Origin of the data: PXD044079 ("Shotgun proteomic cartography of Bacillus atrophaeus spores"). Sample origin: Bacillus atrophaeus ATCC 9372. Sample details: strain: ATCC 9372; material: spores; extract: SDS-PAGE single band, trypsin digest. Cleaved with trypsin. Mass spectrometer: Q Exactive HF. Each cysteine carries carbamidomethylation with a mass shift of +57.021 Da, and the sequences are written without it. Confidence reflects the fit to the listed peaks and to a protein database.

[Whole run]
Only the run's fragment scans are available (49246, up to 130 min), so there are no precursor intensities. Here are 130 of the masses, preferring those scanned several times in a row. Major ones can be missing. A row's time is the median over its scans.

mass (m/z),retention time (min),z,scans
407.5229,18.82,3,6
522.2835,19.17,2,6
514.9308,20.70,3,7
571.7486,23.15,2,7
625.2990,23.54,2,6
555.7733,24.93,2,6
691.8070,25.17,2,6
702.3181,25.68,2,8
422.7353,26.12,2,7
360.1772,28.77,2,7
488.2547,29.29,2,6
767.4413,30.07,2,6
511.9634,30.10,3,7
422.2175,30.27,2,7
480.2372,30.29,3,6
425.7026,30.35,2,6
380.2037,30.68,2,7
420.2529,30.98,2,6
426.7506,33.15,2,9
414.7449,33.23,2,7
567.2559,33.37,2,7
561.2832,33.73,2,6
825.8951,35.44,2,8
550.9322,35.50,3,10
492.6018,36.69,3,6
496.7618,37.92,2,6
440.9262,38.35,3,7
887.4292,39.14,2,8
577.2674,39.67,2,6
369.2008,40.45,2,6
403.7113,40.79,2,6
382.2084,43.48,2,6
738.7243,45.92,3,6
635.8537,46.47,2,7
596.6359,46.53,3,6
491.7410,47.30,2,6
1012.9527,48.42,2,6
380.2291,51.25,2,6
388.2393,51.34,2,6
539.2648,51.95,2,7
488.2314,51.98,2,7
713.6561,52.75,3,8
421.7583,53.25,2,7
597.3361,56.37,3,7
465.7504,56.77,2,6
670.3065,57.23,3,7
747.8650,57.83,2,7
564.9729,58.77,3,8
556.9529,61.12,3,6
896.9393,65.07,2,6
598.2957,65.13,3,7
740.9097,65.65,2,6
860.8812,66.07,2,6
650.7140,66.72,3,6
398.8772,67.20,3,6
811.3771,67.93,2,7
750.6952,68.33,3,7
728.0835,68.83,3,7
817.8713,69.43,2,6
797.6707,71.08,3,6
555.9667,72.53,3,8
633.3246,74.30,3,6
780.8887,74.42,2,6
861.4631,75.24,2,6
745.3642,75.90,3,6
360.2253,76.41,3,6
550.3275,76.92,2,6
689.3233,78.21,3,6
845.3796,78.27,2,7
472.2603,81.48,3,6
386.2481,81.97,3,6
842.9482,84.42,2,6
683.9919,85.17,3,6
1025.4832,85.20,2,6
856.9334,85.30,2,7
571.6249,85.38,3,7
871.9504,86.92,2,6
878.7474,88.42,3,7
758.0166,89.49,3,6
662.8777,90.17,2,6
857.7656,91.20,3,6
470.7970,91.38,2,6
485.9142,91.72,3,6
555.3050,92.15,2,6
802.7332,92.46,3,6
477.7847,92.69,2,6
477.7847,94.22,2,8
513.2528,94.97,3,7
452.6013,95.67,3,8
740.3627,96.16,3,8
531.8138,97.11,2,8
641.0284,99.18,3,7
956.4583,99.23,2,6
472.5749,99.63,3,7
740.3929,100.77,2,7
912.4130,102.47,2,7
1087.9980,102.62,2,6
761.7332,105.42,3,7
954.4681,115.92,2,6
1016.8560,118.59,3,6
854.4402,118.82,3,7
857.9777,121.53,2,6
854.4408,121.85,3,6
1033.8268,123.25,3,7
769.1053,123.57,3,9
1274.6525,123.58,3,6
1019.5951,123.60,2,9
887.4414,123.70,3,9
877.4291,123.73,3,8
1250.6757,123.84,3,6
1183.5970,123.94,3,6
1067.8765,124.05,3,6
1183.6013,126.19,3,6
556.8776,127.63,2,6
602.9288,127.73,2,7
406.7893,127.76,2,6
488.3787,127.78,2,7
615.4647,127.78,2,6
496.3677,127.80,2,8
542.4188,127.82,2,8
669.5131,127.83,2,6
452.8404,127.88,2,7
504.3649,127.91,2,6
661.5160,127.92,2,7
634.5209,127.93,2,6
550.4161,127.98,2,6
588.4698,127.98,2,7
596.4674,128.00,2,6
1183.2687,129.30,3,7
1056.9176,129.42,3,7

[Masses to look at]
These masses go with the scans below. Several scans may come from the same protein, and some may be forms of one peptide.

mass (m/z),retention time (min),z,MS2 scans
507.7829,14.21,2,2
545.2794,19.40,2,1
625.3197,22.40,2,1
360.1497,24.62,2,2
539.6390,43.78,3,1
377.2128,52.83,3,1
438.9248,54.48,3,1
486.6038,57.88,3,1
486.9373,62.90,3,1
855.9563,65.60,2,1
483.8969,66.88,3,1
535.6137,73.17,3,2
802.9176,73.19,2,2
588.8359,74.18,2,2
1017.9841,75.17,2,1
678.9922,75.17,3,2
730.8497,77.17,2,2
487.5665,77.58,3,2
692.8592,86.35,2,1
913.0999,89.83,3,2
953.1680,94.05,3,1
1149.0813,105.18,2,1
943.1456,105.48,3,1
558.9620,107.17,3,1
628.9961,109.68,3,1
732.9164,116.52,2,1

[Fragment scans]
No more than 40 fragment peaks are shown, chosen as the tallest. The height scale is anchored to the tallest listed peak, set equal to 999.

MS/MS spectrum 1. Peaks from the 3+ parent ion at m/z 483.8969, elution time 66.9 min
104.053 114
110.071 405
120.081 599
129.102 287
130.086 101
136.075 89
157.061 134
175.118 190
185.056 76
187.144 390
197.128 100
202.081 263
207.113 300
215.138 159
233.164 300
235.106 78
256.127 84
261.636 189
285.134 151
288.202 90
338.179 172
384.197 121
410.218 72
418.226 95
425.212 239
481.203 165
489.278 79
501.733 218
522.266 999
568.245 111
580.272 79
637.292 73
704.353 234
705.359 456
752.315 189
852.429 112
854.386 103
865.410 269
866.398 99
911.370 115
Plausible peptides: {"SNVFHIDDPSYR": 0.99}
Protein: Protein DltD (BATR1942_17225, A0ABM5M2B4)
Ion assignments:
* 522.266 = y4+
* 120.081 = imm(F)
* 110.071 = imm(H)
* 865.410 = y7+
* 202.081 = b2+
* 425.212 = y3+
* 501.733 = y8++
* 175.118 = y1+
* 261.636 = y4++
* 752.315 = y6+
* 338.179 = y2+
* 481.203 = internal-HIDD
* 285.134 = internal-FH
* 568.245 = b5-NH3+
* 136.075 = imm(Y)
* 185.056 = b2-NH3+
* 637.292 = y5+

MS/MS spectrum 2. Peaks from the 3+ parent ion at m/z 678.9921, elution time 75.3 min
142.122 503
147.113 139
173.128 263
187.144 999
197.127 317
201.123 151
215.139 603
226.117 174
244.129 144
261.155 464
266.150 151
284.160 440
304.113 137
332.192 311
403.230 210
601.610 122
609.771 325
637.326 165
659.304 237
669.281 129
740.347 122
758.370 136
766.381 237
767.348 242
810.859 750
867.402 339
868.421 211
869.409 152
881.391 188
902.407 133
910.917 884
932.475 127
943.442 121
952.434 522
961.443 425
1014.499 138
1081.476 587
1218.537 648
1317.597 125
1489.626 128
Plausible peptides: {"ITSLSTDVHEADESFAANK": 0.99}
Protein: DUF4097 domain-containing protein (BATR1942_15440, A0ABM5M1I2)
Ion assignments:
* 187.144 = a2+
* 910.917 = y17++
* 810.859 = y15++
* 1218.537 = y11+
* 215.139 = b2+
* 1081.476 = y10+
* 952.434 = y9+
* 261.155 = y2+
* 284.160 = b3-H2O+
* 961.443 = y18++
* 867.402 = y16++
* 609.771 = y11++
* 197.127 = b2-H2O+
* 332.192 = y3+
* 173.128 = internal-SL-CO
* 767.348 = y14++
* 659.304 = y12++
* 766.381 = y7+
* 403.230 = y4+
* 881.391 = y8+
* 637.326 = y6+
* 201.123 = internal-SL
* 244.129 = y2-NH3+
* 147.113 = y1+
* 304.113 = internal-STD
* 902.407 = y17-NH3++
* 1317.597 = y12+

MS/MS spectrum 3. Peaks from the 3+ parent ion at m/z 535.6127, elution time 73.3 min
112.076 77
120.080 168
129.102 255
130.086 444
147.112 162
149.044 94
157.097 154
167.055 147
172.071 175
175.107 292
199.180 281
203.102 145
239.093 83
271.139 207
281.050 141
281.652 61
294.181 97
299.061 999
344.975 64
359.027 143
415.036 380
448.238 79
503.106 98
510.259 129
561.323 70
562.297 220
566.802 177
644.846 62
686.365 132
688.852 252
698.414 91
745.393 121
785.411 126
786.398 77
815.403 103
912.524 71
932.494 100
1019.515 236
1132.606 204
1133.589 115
Plausible peptides: {"TTNGVLSFSHLTAEK": 0.99}
Protein: DUF4097 domain-containing protein (BATR1942_15440, A0ABM5M1I2)
Ion assignments:
* 130.086 = y1-NH3+
* 175.107 = a2+
* 129.102 = y1-H2O+
* 1019.515 = y9+
* 271.139 = internal-NGV
* 1132.606 = y10+
* 566.802 = y10++
* 120.080 = imm(F)
* 147.112 = y1+
* 203.102 = b2+
* 510.259 = y9++
* 785.411 = y7+
* 448.238 = y4+
* 561.323 = y5+
* 644.846 = y12++

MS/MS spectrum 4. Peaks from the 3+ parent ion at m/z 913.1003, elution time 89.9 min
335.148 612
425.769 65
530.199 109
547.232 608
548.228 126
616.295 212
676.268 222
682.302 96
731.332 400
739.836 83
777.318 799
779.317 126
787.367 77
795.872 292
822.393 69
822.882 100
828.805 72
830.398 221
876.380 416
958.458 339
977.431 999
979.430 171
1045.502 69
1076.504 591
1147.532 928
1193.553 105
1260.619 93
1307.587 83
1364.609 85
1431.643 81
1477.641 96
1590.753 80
Plausible peptides: {"GRSESVDVQSFNGNIAVTVTEPDCR": 0.99}
Protein: DUF4097 domain-containing protein (BATR1942_15440, A0ABM5M1I2)
Ion assignments:
* 977.431 = y8+
* 1147.532 = y10+
* 777.318 = y6+
* 335.148 = y2+
* 547.232 = y4+
* 1076.504 = y9+
* 876.380 = y7+
* 731.332 = b7+
* 958.458 = b9+
* 795.872 = b15++
* 676.268 = y5+
* 830.398 = b8+
* 616.295 = b6+
* 530.199 = y4-NH3+
* 1193.553 = b23-NH3++
* 822.882 = b16-NH3++
* 682.302 = b13++
* 1477.641 = b14+
* 1260.619 = y11+
* 1590.753 = b15+
* 787.367 = b15-NH3++
* 1045.502 = b10+
* 822.393 = b16-H2O++

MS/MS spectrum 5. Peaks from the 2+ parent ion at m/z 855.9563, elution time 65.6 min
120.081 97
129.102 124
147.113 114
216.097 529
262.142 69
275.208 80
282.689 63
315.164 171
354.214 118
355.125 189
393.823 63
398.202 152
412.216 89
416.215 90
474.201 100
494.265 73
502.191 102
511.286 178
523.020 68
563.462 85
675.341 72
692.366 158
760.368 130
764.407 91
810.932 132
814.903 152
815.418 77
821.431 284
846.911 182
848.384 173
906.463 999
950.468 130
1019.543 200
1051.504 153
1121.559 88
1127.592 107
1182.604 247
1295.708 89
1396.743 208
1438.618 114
Plausible peptides: {"TNVTLYIPQKQYDK": 0.99}
Protein: DUF4097 domain-containing protein (BATR1942_15440, A0ABM5M1I2)
Ion assignments:
* 906.463 = y7+
* 216.097 = b2+
* 1182.604 = y9+
* 1396.743 = y11+
* 1019.543 = y8+
* 511.286 = b5-H2O+
* 315.164 = b3+
* 692.366 = b6+
* 398.202 = b4-H2O+
* 129.102 = y1-H2O+
* 354.214 = internal-PQK
* 147.113 = y1+
* 416.215 = b4+
* 1295.708 = y10+
* 675.341 = b6-NH3+
* 262.142 = y2+

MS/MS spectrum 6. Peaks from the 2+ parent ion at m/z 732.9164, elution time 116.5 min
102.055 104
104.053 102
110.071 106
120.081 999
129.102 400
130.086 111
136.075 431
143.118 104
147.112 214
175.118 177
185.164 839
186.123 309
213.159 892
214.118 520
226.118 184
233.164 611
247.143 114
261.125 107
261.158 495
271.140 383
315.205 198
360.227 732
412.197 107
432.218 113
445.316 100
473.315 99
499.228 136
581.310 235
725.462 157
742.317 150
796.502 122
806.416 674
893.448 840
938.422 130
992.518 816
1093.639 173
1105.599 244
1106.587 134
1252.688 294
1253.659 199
Plausible peptides: {"LVFIVSPQWFTK": 0.99}
Protein: Protein DltD (BATR1942_17225, A0ABM5M2B4)
Ion assignments:
* 120.081 = imm(F)
* 213.159 = b2+
* 893.448 = y7+
* 185.164 = a2+
* 992.518 = y8+
* 360.227 = b3+
* 806.416 = y6+
* 233.164 = internal-FI-CO
* 261.158 = internal-FI
* 129.102 = y1-H2O+
* 1105.599 = y9+
* 581.310 = y4+
* 147.112 = y1+
* 226.118 = internal-PQ
* 499.228 = internal-SPQW
* 247.143 = internal-VF
* 130.086 = y1-NH3+
* 412.197 = internal-PQW
* 445.316 = a4+
* 473.315 = b4+

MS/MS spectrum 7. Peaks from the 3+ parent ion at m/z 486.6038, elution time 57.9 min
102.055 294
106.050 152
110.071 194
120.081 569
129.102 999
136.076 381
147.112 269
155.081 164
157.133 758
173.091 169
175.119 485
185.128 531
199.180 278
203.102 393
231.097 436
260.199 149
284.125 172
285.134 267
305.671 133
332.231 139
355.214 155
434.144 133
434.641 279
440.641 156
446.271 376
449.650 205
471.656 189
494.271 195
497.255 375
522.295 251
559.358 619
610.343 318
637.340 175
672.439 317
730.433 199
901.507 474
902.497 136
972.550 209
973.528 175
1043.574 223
Plausible peptides: {"LATEAANDILNGKK": 0.99}
Protein: Ribose ABC transporter ribose-binding lipoprotein (BATR1942_15885, A0ABM5M1U8)
Ion assignments:
* 129.102 = y1-H2O+
* 157.133 = a2+
* 559.358 = y5+
* 185.128 = b2+
* 901.507 = y8+
* 446.271 = y4+
* 672.439 = y6+
* 102.055 = imm(E)
* 147.112 = y1+
* 522.295 = y10++
* 1043.574 = y10+
* 972.550 = y9+
* 637.340 = y12++
* 332.231 = y3+

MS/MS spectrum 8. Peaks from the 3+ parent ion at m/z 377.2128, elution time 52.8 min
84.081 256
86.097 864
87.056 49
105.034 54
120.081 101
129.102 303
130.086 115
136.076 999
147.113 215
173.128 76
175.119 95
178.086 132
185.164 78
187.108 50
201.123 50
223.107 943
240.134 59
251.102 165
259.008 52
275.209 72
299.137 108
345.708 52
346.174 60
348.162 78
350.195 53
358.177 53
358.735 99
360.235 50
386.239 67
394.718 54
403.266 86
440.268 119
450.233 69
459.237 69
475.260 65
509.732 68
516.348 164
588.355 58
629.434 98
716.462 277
Plausible peptides: {"SYYSLLQKK": 0.99}
Protein: Protein DltD (BATR1942_17225, A0ABM5M2B4)
Ion assignments:
* 136.076 = imm(Y)
* 223.107 = a2+
* 86.097 = imm(L/I)
* 129.102 = y1-H2O+
* 716.462 = y6+
* 84.081 = imm(K-NH3)
* 147.113 = y1+
* 251.102 = b2+
* 516.348 = y4+
* 440.268 = y7++
* 130.086 = y1-NH3+
* 358.735 = y6++
* 629.434 = y5+
* 403.266 = y3+
* 173.128 = internal-SL-CO
* 275.209 = y2+
* 386.239 = y3-NH3+
* 201.123 = internal-SL

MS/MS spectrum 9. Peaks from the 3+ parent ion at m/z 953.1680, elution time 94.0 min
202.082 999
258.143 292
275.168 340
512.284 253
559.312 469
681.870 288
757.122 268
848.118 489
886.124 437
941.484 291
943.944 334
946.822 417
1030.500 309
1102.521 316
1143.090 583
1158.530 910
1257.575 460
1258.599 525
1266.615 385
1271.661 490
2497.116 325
Plausible peptides: {"SNLGSLSHELLDVEMLKEKN[+0.9840]ETIQK via the M+1 peak": 0.85}
Protein: DUF4097 domain-containing protein (BATR1942_15440, A0ABM5M1I2)
Ion assignments:
* 202.082 = b2+
* 1143.090 = y19++
* 1271.661 = y22++
* 946.822 = parent-H2O+++
* 1266.615 = b12+
* 275.168 = y2+
* 258.143 = y2-NH3+
* 681.870 = y11++

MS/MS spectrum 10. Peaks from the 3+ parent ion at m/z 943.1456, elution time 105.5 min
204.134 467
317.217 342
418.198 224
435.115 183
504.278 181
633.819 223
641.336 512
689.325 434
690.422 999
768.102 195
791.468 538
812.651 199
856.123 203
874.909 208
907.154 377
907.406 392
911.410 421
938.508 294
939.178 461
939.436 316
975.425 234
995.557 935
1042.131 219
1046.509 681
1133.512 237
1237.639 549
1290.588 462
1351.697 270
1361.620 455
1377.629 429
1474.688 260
Plausible peptides: {"LDKFHPSNYFQVNNQGFTPYLIGK": 0.90}
Protein: Protein DltD (BATR1942_17225, A0ABM5M2B4)
Ion assignments:
* 690.422 = y6+
* 995.557 = y9+
* 1237.639 = y11+
* 791.468 = y7+
* 641.336 = b5+
* 204.134 = y2+
* 689.325 = b11++
* 317.217 = y3+
* 1351.697 = y12+
* 504.278 = b4+

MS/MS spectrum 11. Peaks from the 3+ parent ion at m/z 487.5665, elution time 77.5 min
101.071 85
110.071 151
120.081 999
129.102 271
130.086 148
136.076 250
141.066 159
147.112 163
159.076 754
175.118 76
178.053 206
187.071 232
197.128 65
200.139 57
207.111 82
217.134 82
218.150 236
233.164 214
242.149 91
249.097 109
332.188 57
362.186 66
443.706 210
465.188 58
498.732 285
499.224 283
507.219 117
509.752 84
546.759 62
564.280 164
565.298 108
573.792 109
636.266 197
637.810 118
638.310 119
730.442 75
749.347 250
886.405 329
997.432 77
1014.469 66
Plausible peptides: {"DAFLQHIECEAK": 0.99}
Protein: DUF4097 domain-containing protein (BATR1942_15440, A0ABM5M1I2)
Ion assignments:
* 120.081 = imm(F)
* 159.076 = a2+
* 886.405 = y7+
* 498.732 = y8-H2O++
* 499.224 = y8-NH3++
* 129.102 = y1-H2O+
* 749.347 = y6+
* 218.150 = y2+
* 187.071 = b2+
* 443.706 = y7++
* 636.266 = y5+
* 564.280 = y9++
* 147.112 = y1+
* 110.071 = imm(H)
* 130.086 = y1-NH3+
* 638.310 = y10++ iso1
* 637.810 = y10++
* 507.219 = y4+
* 242.149 = internal-LQ
* 101.071 = imm(Q)
* 997.432 = y8-NH3+
* 1014.469 = y8+
* 200.139 = y2-H2O+

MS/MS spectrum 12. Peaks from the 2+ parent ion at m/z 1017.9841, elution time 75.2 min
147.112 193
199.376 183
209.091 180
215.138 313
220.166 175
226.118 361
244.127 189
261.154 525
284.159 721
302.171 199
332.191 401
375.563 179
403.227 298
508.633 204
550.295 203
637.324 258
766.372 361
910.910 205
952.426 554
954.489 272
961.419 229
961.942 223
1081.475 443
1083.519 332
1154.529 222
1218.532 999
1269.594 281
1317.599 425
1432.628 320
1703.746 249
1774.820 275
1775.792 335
Same neutral mass as scan 2, at another charge and at about the same time. Recurring here: that scan's y4+, y6+, y7+, y9+, y10+, y11+, y12+ and y17++.
Plausible peptides: {"ITSLSTDVHEADESFAANK": 0.99}
Protein: DUF4097 domain-containing protein (BATR1942_15440, A0ABM5M1I2)
Ion assignments:
* 1218.532 = y11+
* 284.159 = b3-H2O+
* 952.426 = y9+
* 261.154 = y2+
* 1081.475 = y10+
* 1317.599 = y12+
* 332.191 = y3+
* 766.372 = y7+
* 1083.519 = b10+
* 1432.628 = y13+
* 215.138 = b2+
* 403.227 = y4+
* 1269.594 = b12+
* 1774.820 = b17+
* 954.489 = b9+
* 637.324 = y6+
* 1703.746 = b16+
* 961.419 = y18++
* 910.910 = y17++
* 550.295 = y5+
* 302.171 = b3+
* 147.112 = y1+
* 244.127 = y2-NH3+

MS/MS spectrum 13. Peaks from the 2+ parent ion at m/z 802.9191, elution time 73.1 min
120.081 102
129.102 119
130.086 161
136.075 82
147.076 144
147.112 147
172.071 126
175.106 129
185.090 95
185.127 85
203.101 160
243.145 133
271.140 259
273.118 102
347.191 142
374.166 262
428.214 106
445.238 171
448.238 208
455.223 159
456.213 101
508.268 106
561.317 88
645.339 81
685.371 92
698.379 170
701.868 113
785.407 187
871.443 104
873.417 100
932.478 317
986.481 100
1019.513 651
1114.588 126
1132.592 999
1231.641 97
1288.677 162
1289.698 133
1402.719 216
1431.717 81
Same neutral mass as scan 3, in a different charge state and at about the same time. Shared peaks include that scan's b2+, y1+, y4+, y5+, y7+, y9+ and y10+.
Plausible peptides: {"TTNGVLSFSHLTAEK": 0.99}
Protein: DUF4097 domain-containing protein (BATR1942_15440, A0ABM5M1I2)
Ion assignments:
* 1132.592 = y10+
* 1019.513 = y9+
* 932.478 = y8+
* 374.166 = b4+
* 271.140 = internal-NGV
* 1402.719 = y13+
* 448.238 = y4+
* 785.407 = y7+
* 698.379 = y6+
* 1288.677 = y12+
* 130.086 = y1-NH3+
* 203.101 = b2+
* 455.223 = b5-H2O+
* 147.112 = y1+
* 347.191 = y3+
* 175.106 = a2+
* 1114.588 = y10-H2O+
* 172.071 = internal-NG
* 129.102 = y1-H2O+
* 701.868 = y13++
* 120.081 = imm(F)
* 273.118 = internal-TNG
* 456.213 = b5-NH3+
* 1231.641 = y11+
* 185.090 = b2-H2O+
* 561.317 = y5+

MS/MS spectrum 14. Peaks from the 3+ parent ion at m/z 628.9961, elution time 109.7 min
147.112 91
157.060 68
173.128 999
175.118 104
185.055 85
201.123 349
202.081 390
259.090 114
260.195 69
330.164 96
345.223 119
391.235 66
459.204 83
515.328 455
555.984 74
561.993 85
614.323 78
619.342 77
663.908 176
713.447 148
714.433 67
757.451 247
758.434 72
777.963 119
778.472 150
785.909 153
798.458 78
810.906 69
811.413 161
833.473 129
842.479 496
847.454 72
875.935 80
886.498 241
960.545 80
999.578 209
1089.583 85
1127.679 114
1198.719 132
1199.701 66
Plausible peptides: {"SNLGSLSHELLDVEMLK": 0.99}
Protein: DUF4097 domain-containing protein (BATR1942_15440, A0ABM5M1I2)
Ion assignments:
* 202.081 = b2+
* 785.909 = y14++
* 147.112 = y1+
* 1089.583 = y9+
* 185.055 = b2-NH3+
* 960.545 = y8+
* 619.342 = y5+
* 847.454 = y7+
* 260.195 = y2+
* 391.235 = y3+
Another precursor seems to contribute: SLEEVKAKLEELGLGLR (3+), giving y1+ 175.118, b2+ 201.123, b3+ 330.164, y3+ 345.223, b4+ 459.204, y5+ 515.328, y7+ 757.451, y8+ 886.498, y9+ 999.578, y10+ 1127.679, y11+ 1198.719

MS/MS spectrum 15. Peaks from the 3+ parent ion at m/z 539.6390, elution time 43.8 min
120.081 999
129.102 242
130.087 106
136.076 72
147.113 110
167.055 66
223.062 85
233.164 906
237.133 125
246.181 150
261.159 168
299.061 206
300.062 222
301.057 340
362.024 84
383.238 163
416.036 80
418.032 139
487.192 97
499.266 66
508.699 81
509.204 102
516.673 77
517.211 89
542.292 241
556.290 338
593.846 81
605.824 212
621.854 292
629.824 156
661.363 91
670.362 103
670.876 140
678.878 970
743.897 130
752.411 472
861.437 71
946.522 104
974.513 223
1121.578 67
Plausible peptides: {"LFNGPIRGEHLHVK": 0.99}
Protein: DUF4097 domain-containing protein (BATR1942_15440, A0ABM5M1I2)
Ion assignments:
* 120.081 = imm(F)
* 678.878 = y12++
* 233.164 = a2+
* 752.411 = y13++
* 621.854 = y11++
* 129.102 = y1-H2O+
* 261.159 = b2+
* 383.238 = y3+
* 246.181 = y2+
* 743.897 = y13-NH3++
* 237.133 = internal-HV
* 147.113 = y1+
* 130.087 = y1-NH3+
* 670.362 = y12-NH3++
* 1121.578 = b10+

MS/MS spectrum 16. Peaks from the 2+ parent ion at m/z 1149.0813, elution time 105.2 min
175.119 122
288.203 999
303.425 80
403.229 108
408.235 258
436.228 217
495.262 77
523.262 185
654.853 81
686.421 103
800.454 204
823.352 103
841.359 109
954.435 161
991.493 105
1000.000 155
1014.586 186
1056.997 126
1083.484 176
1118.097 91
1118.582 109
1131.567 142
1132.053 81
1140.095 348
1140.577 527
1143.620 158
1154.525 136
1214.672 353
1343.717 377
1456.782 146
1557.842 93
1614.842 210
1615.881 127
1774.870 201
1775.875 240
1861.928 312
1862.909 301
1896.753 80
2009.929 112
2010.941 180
Plausible peptides: {"LANHSCGTIEAETINGLIDLR": 0.99}
Protein: DUF4097 domain-containing protein (BATR1942_15440, A0ABM5M1I2)
Ion assignments:
* 288.203 = y2+
* 1140.577 = parent-NH3++
* 1343.717 = y12+
* 1214.672 = y11+
* 1140.095 = parent-H2O++
* 1861.928 = y17+
* 408.235 = a4+
* 1775.875 = y16+ iso1
* 436.228 = b4+
* 1614.842 = y15+
* 800.454 = y7+
* 1774.870 = y16+
* 1014.586 = y9+
* 523.262 = b5+
* 2010.941 = b19+ iso1
* 1083.484 = b10+
* 954.435 = b9+
* 1143.620 = y10+
* 1000.000 = y18++
* 1456.782 = y13+
* 1154.525 = b11+
* 175.119 = y1+
* 2009.929 = b19+
* 841.359 = b8+
* 403.229 = y3+
* 991.493 = y18-NH3++
* 686.421 = y6+
* 823.352 = b8-H2O+
* 1557.842 = y14+
* 495.262 = a5+

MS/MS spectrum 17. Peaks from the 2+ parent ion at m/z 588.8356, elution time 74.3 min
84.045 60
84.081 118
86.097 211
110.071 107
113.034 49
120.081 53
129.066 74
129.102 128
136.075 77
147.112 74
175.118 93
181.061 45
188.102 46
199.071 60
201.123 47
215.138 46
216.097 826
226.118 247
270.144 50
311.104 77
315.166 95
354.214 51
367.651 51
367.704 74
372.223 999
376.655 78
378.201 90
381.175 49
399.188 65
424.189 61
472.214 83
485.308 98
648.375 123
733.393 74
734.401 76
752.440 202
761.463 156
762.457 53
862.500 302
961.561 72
Compared with scan 5, the neutral mass is about 534.24 Da lighter. Recurring here: that scan's b2+, b3+ and y1+. Shifted by that mass: that scan's y7+ to 372.223 (y3+ here), y8+ to 485.308 (y4+ here), y9+ to 648.375 (y5+ here), y11+ to 862.500 (y7+ here).
Plausible peptides: {"TNVTLYIPQK": 0.99}
Protein: DUF4097 domain-containing protein (BATR1942_15440, A0ABM5M1I2)
Ion assignments:
* 372.223 = y3+
* 216.097 = b2+
* 862.500 = y7+
* 226.118 = internal-PQ
* 86.097 = imm(L/I)
* 129.102 = y1-H2O+
* 648.375 = y5+
* 84.081 = imm(K-NH3)
* 485.308 = y4+
* 315.166 = b3+
* 378.201 = internal-TLY
* 136.075 = imm(Y)
* 147.112 = y1+
* 961.561 = y8+
* 399.188 = b4-NH3+
* 84.045 = imm(Q-NH3)
* 199.071 = b2-NH3+
* 354.214 = y3-H2O+
* 201.123 = internal-VT
* 188.102 = a2+
* 215.138 = internal-TL

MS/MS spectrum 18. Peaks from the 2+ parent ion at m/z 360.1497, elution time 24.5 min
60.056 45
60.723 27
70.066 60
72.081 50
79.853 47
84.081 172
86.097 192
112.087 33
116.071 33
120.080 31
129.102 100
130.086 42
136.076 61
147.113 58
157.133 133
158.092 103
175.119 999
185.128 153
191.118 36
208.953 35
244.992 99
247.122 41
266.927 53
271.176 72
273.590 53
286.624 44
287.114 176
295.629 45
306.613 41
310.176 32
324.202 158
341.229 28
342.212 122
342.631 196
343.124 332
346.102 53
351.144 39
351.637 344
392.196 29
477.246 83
Plausible peptides: no confident match

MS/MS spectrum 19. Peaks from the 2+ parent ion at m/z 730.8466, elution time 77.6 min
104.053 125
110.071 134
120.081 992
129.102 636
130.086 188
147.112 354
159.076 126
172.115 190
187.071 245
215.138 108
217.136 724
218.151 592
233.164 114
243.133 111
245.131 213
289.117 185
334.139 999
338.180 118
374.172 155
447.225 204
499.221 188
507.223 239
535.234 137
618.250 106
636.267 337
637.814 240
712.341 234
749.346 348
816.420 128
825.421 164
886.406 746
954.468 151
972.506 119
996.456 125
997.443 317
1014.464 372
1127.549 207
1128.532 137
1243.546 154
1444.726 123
Same neutral mass as scan 11, in a different charge state and at about the same time. Shared peaks include that scan's y1+, y2+, y4+, y5+, y6+, y7+, y8+ and y10++.
Plausible peptides: {"DAFLQHIECEAK": 0.99}
Protein: DUF4097 domain-containing protein (BATR1942_15440, A0ABM5M1I2)
Ion assignments:
* 334.139 = b3+
* 120.081 = imm(F)
* 886.406 = y7+
* 129.102 = y1-H2O+
* 218.151 = y2+
* 1014.464 = y8+
* 147.112 = y1+
* 749.346 = y6+
* 636.267 = y5+
* 997.443 = y8-NH3+
* 187.071 = b2+
* 637.814 = y10++
* 507.223 = y4+
* 712.341 = b6+
* 1127.549 = y9+
* 447.225 = b4+
* 130.086 = y1-NH3+
* 499.221 = y8-NH3++
* 825.421 = b7+
* 1243.546 = b10+
* 954.468 = b8+
* 110.071 = imm(H)
* 159.076 = a2+
* 996.456 = y8-H2O+
* 243.133 = internal-IE
* 215.138 = internal-IE-CO
* 618.250 = y5-H2O+

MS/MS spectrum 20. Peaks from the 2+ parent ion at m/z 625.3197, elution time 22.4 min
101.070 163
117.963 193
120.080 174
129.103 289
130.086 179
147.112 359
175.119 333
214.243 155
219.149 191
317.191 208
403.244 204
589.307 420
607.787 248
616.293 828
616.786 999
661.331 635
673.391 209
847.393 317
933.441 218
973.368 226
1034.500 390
Plausible peptides: {"VFRADSQEAAR": 0.90}
Protein: DUF4097 domain-containing protein (BATR1942_15440, A0ABM5M1I2)
Ion assignments:
* 661.331 = y6+
* 589.307 = b5+
* 175.119 = y1+
* 847.393 = y8+
* 933.441 = b8+
* 317.191 = y3+
* 403.244 = b3+
* 219.149 = a2+
* 120.080 = imm(F)
* 101.070 = imm(Q)

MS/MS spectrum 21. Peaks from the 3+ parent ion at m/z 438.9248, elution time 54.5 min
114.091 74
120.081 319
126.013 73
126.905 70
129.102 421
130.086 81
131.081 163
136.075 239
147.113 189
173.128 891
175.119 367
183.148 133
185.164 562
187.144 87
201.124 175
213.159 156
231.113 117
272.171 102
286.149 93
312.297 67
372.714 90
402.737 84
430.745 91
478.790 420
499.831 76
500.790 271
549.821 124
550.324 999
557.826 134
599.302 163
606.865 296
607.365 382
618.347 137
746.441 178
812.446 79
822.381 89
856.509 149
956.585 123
Plausible peptides: {"SISAPLKLETQK": 0.90}
Protein: Ribose ABC transporter ribose-binding lipoprotein (BATR1942_15885, A0ABM5M1U8)
Ion assignments:
* 173.128 = a2+
* 129.102 = y1-H2O+
* 478.790 = y8++
* 147.113 = y1+
* 746.441 = y6+
* 201.124 = b2+
* 618.347 = y5+
* 557.826 = y10++
* 956.585 = y8+
* 130.086 = y1-NH3+

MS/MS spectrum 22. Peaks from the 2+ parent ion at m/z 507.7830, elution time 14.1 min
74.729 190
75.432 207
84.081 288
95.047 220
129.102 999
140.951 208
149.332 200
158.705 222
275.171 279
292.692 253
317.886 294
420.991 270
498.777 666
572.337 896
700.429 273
Plausible peptides: {"EGQKPSIGAK": 0.90}
Protein: DUF4097 domain-containing protein (BATR1942_15440, A0ABM5M1I2)
Ion assignments:
* 129.102 = y1-H2O+
* 572.337 = y6+
* 498.777 = parent-H2O++
* 84.081 = imm(K-NH3)
* 275.171 = y3+
* 700.429 = y7+

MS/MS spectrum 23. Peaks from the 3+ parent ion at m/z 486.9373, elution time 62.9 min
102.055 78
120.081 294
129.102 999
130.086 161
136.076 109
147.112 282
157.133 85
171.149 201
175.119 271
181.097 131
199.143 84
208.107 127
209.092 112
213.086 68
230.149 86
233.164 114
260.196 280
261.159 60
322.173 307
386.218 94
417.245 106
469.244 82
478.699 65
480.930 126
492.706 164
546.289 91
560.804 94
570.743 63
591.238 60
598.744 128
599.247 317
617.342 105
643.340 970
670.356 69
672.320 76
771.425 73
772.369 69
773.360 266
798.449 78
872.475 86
Plausible peptides: {"QPLFTTKPELER": 0.99}
Protein: Anti-sigma F factor (spoIIAB, A0ABN3ZB06)
Ion assignments:
* 643.340 = y5+
* 322.173 = y5++
* 120.081 = imm(F)
* 175.119 = y1+
* 208.107 = b2-H2O+
* 480.930 = parent-H2O+++
* 233.164 = internal-LF-CO
* 209.092 = b2-NH3+
* 417.245 = y3+
* 617.342 = y10++
* 560.804 = y9++
* 386.218 = y6++
* 546.289 = y4+
* 230.149 = internal-TK
* 872.475 = y7+
* 469.244 = b4-NH3+
* 102.055 = imm(E)
* 798.449 = b7-H2O+
* 771.425 = y6+
* 670.356 = b6-H2O+
* 261.159 = internal-LF

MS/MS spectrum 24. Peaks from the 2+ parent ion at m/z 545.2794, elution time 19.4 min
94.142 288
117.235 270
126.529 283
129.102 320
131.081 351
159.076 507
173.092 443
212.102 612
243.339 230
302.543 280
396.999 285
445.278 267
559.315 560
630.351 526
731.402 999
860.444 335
Plausible peptides: {"ASAETANGQIK": 0.99}
Protein: DUF4097 domain-containing protein (BATR1942_15440, A0ABM5M1I2)
Ion assignments:
* 731.402 = y7+
* 212.102 = b3-H2O+
* 559.315 = y5+
* 630.351 = y6+
* 159.076 = b2+
* 173.092 = internal-TA
* 131.081 = a2+
* 860.444 = y8+
* 129.102 = y1-H2O+
* 445.278 = y4+

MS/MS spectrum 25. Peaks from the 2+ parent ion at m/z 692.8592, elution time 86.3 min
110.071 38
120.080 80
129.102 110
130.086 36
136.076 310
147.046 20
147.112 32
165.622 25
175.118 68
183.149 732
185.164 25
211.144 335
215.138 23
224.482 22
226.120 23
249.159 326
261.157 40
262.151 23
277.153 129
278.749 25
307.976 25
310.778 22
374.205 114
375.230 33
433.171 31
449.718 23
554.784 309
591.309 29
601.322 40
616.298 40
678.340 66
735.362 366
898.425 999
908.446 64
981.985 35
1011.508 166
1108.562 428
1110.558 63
Plausible peptides: {"YLPIYGSSELSR": 0.99}
Protein: Protein DltD (BATR1942_17225, A0ABM5M2B4)
Ion assignments:
* 898.425 = y8+
* 183.149 = internal-LP-CO
* 1108.562 = y10+
* 735.362 = y7+
* 211.144 = internal-LP
* 249.159 = a2+
* 136.076 = imm(Y)
* 554.784 = y10++
* 1011.508 = y9+
* 277.153 = b2+
* 374.205 = b3+
* 175.118 = y1+
* 678.340 = y6+
* 591.309 = y5+
* 449.718 = y8++
* 262.151 = y2+

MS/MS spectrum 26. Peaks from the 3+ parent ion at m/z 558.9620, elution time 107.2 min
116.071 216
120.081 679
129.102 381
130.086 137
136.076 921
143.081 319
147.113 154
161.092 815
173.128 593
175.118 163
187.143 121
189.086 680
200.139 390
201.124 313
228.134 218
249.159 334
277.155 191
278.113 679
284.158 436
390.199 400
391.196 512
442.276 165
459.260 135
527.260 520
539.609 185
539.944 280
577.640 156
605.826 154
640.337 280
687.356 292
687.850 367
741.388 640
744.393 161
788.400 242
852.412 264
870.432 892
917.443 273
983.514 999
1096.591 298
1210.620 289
Plausible peptides: {"TSLYNLLETLHNEK": 0.99}
Protein: OhrR (BATR1942_04265, A0ABN3Z8B6)
Ion assignments:
* 983.514 = y8+
* 136.076 = imm(Y)
* 870.432 = y7+
* 161.092 = a2+
* 189.086 = b2+
* 278.113 = internal-YN
* 741.388 = y6+
* 173.128 = internal-SL-CO
* 527.260 = y4+
* 391.196 = internal-LYN
* 284.158 = b3-H2O+
* 390.199 = y3+
* 200.139 = internal-NL-CO
* 129.102 = y1-H2O+
* 249.159 = internal-LY-CO
* 201.124 = internal-SL
* 1096.591 = y9+
* 687.356 = y11++
* 1210.620 = y10+
* 640.337 = y5+
* 852.412 = y7-H2O+
* 228.134 = internal-NL
* 277.155 = internal-LY
* 147.113 = y1+
* 605.826 = y10++
* 130.086 = y1-NH3+

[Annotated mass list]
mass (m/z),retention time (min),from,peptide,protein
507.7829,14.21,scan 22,EGQKPSIGAK,DUF4097 domain-containing protein (A0ABM5M1I2)
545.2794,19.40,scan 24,ASAETANGQIK,DUF4097 domain-containing protein (A0ABM5M1I2)
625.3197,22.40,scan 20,VFRADSQEAAR,DUF4097 domain-containing protein (A0ABM5M1I2)
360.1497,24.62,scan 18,unassigned,-
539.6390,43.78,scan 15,LFNGPIRGEHLHVK,DUF4097 domain-containing protein (A0ABM5M1I2)
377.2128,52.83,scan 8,SYYSLLQKK,Protein DltD (A0ABM5M2B4)
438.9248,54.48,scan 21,SISAPLKLETQK,Ribose ABC transporter ribose-binding lipoprotein (A0ABM5M1U8)
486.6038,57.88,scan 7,LATEAANDILNGKK,Ribose ABC transporter ribose-binding lipoprotein (A0ABM5M1U8)
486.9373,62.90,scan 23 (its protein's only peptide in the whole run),QPLFTTKPELER,spoIIAB (rests on one peptide)
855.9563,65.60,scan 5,TNVTLYIPQKQYDK,DUF4097 domain-containing protein (A0ABM5M1I2)
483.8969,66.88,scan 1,SNVFHIDDPSYR,Protein DltD (A0ABM5M2B4)
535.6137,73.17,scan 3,TTNGVLSFSHLTAEK,DUF4097 domain-containing protein (A0ABM5M1I2)
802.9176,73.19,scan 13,TTNGVLSFSHLTAEK,DUF4097 domain-containing protein (A0ABM5M1I2)
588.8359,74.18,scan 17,TNVTLYIPQK,DUF4097 domain-containing protein (A0ABM5M1I2)
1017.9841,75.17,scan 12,ITSLSTDVHEADESFAANK,DUF4097 domain-containing protein (A0ABM5M1I2)
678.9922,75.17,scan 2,ITSLSTDVHEADESFAANK,DUF4097 domain-containing protein (A0ABM5M1I2)
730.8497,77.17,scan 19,DAFLQHIECEAK,DUF4097 domain-containing protein (A0ABM5M1I2)
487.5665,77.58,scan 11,DAFLQHIECEAK,DUF4097 domain-containing protein (A0ABM5M1I2)
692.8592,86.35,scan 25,YLPIYGSSELSR,Protein DltD (A0ABM5M2B4)
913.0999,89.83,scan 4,GRSESVDVQSFNGNIAVTVTEPDCR,DUF4097 domain-containing protein (A0ABM5M1I2)
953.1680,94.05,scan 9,SNLGSLSHELLDVEMLKEKN[+0.9840]ETIQK via the M+1 peak,DUF4097 domain-containing protein (A0ABM5M1I2)
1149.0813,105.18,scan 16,LANHSCGTIEAETINGLIDLR,DUF4097 domain-containing protein (A0ABM5M1I2)
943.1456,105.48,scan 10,LDKFHPSNYFQVNNQGFTPYLIGK,Protein DltD (A0ABM5M2B4)
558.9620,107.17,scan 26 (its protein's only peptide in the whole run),TSLYNLLETLHNEK,OhrR (A0ABN3Z8B6) (rests on one peptide)
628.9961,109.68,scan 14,SNLGSLSHELLDVEMLK,DUF4097 domain-containing protein (A0ABM5M1I2)
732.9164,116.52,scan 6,LVFIVSPQWFTK,Protein DltD (A0ABM5M2B4)

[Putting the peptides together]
- Scans 1, 6, 8, 10 and 25: 5 peptides of Protein DltD (BATR1942_17225, A0ABM5M2B4). These scans cover residues 63-98, 122-133, 207-215 and 257-268 of its 392 residues.
- Scans 2, 3, 4, 5, 9, 11, 12, 13, 14, 15, 16, 17, 19, 20, 22 and 24: 13 peptides of DUF4097 domain-containing protein (BATR1942_15440, A0ABM5M1I2). These scans cover residues 40-68, 136-158, 173-186, 191-204, 210-281 and 308-332 of its 364 residues.
- Scans 7 and 21: 2 peptides of Ribose ABC transporter ribose-binding lipoprotein (BATR1942_15885, A0ABM5M1U8). These scans cover residues 277-290 and 294-305 of its 305 residues.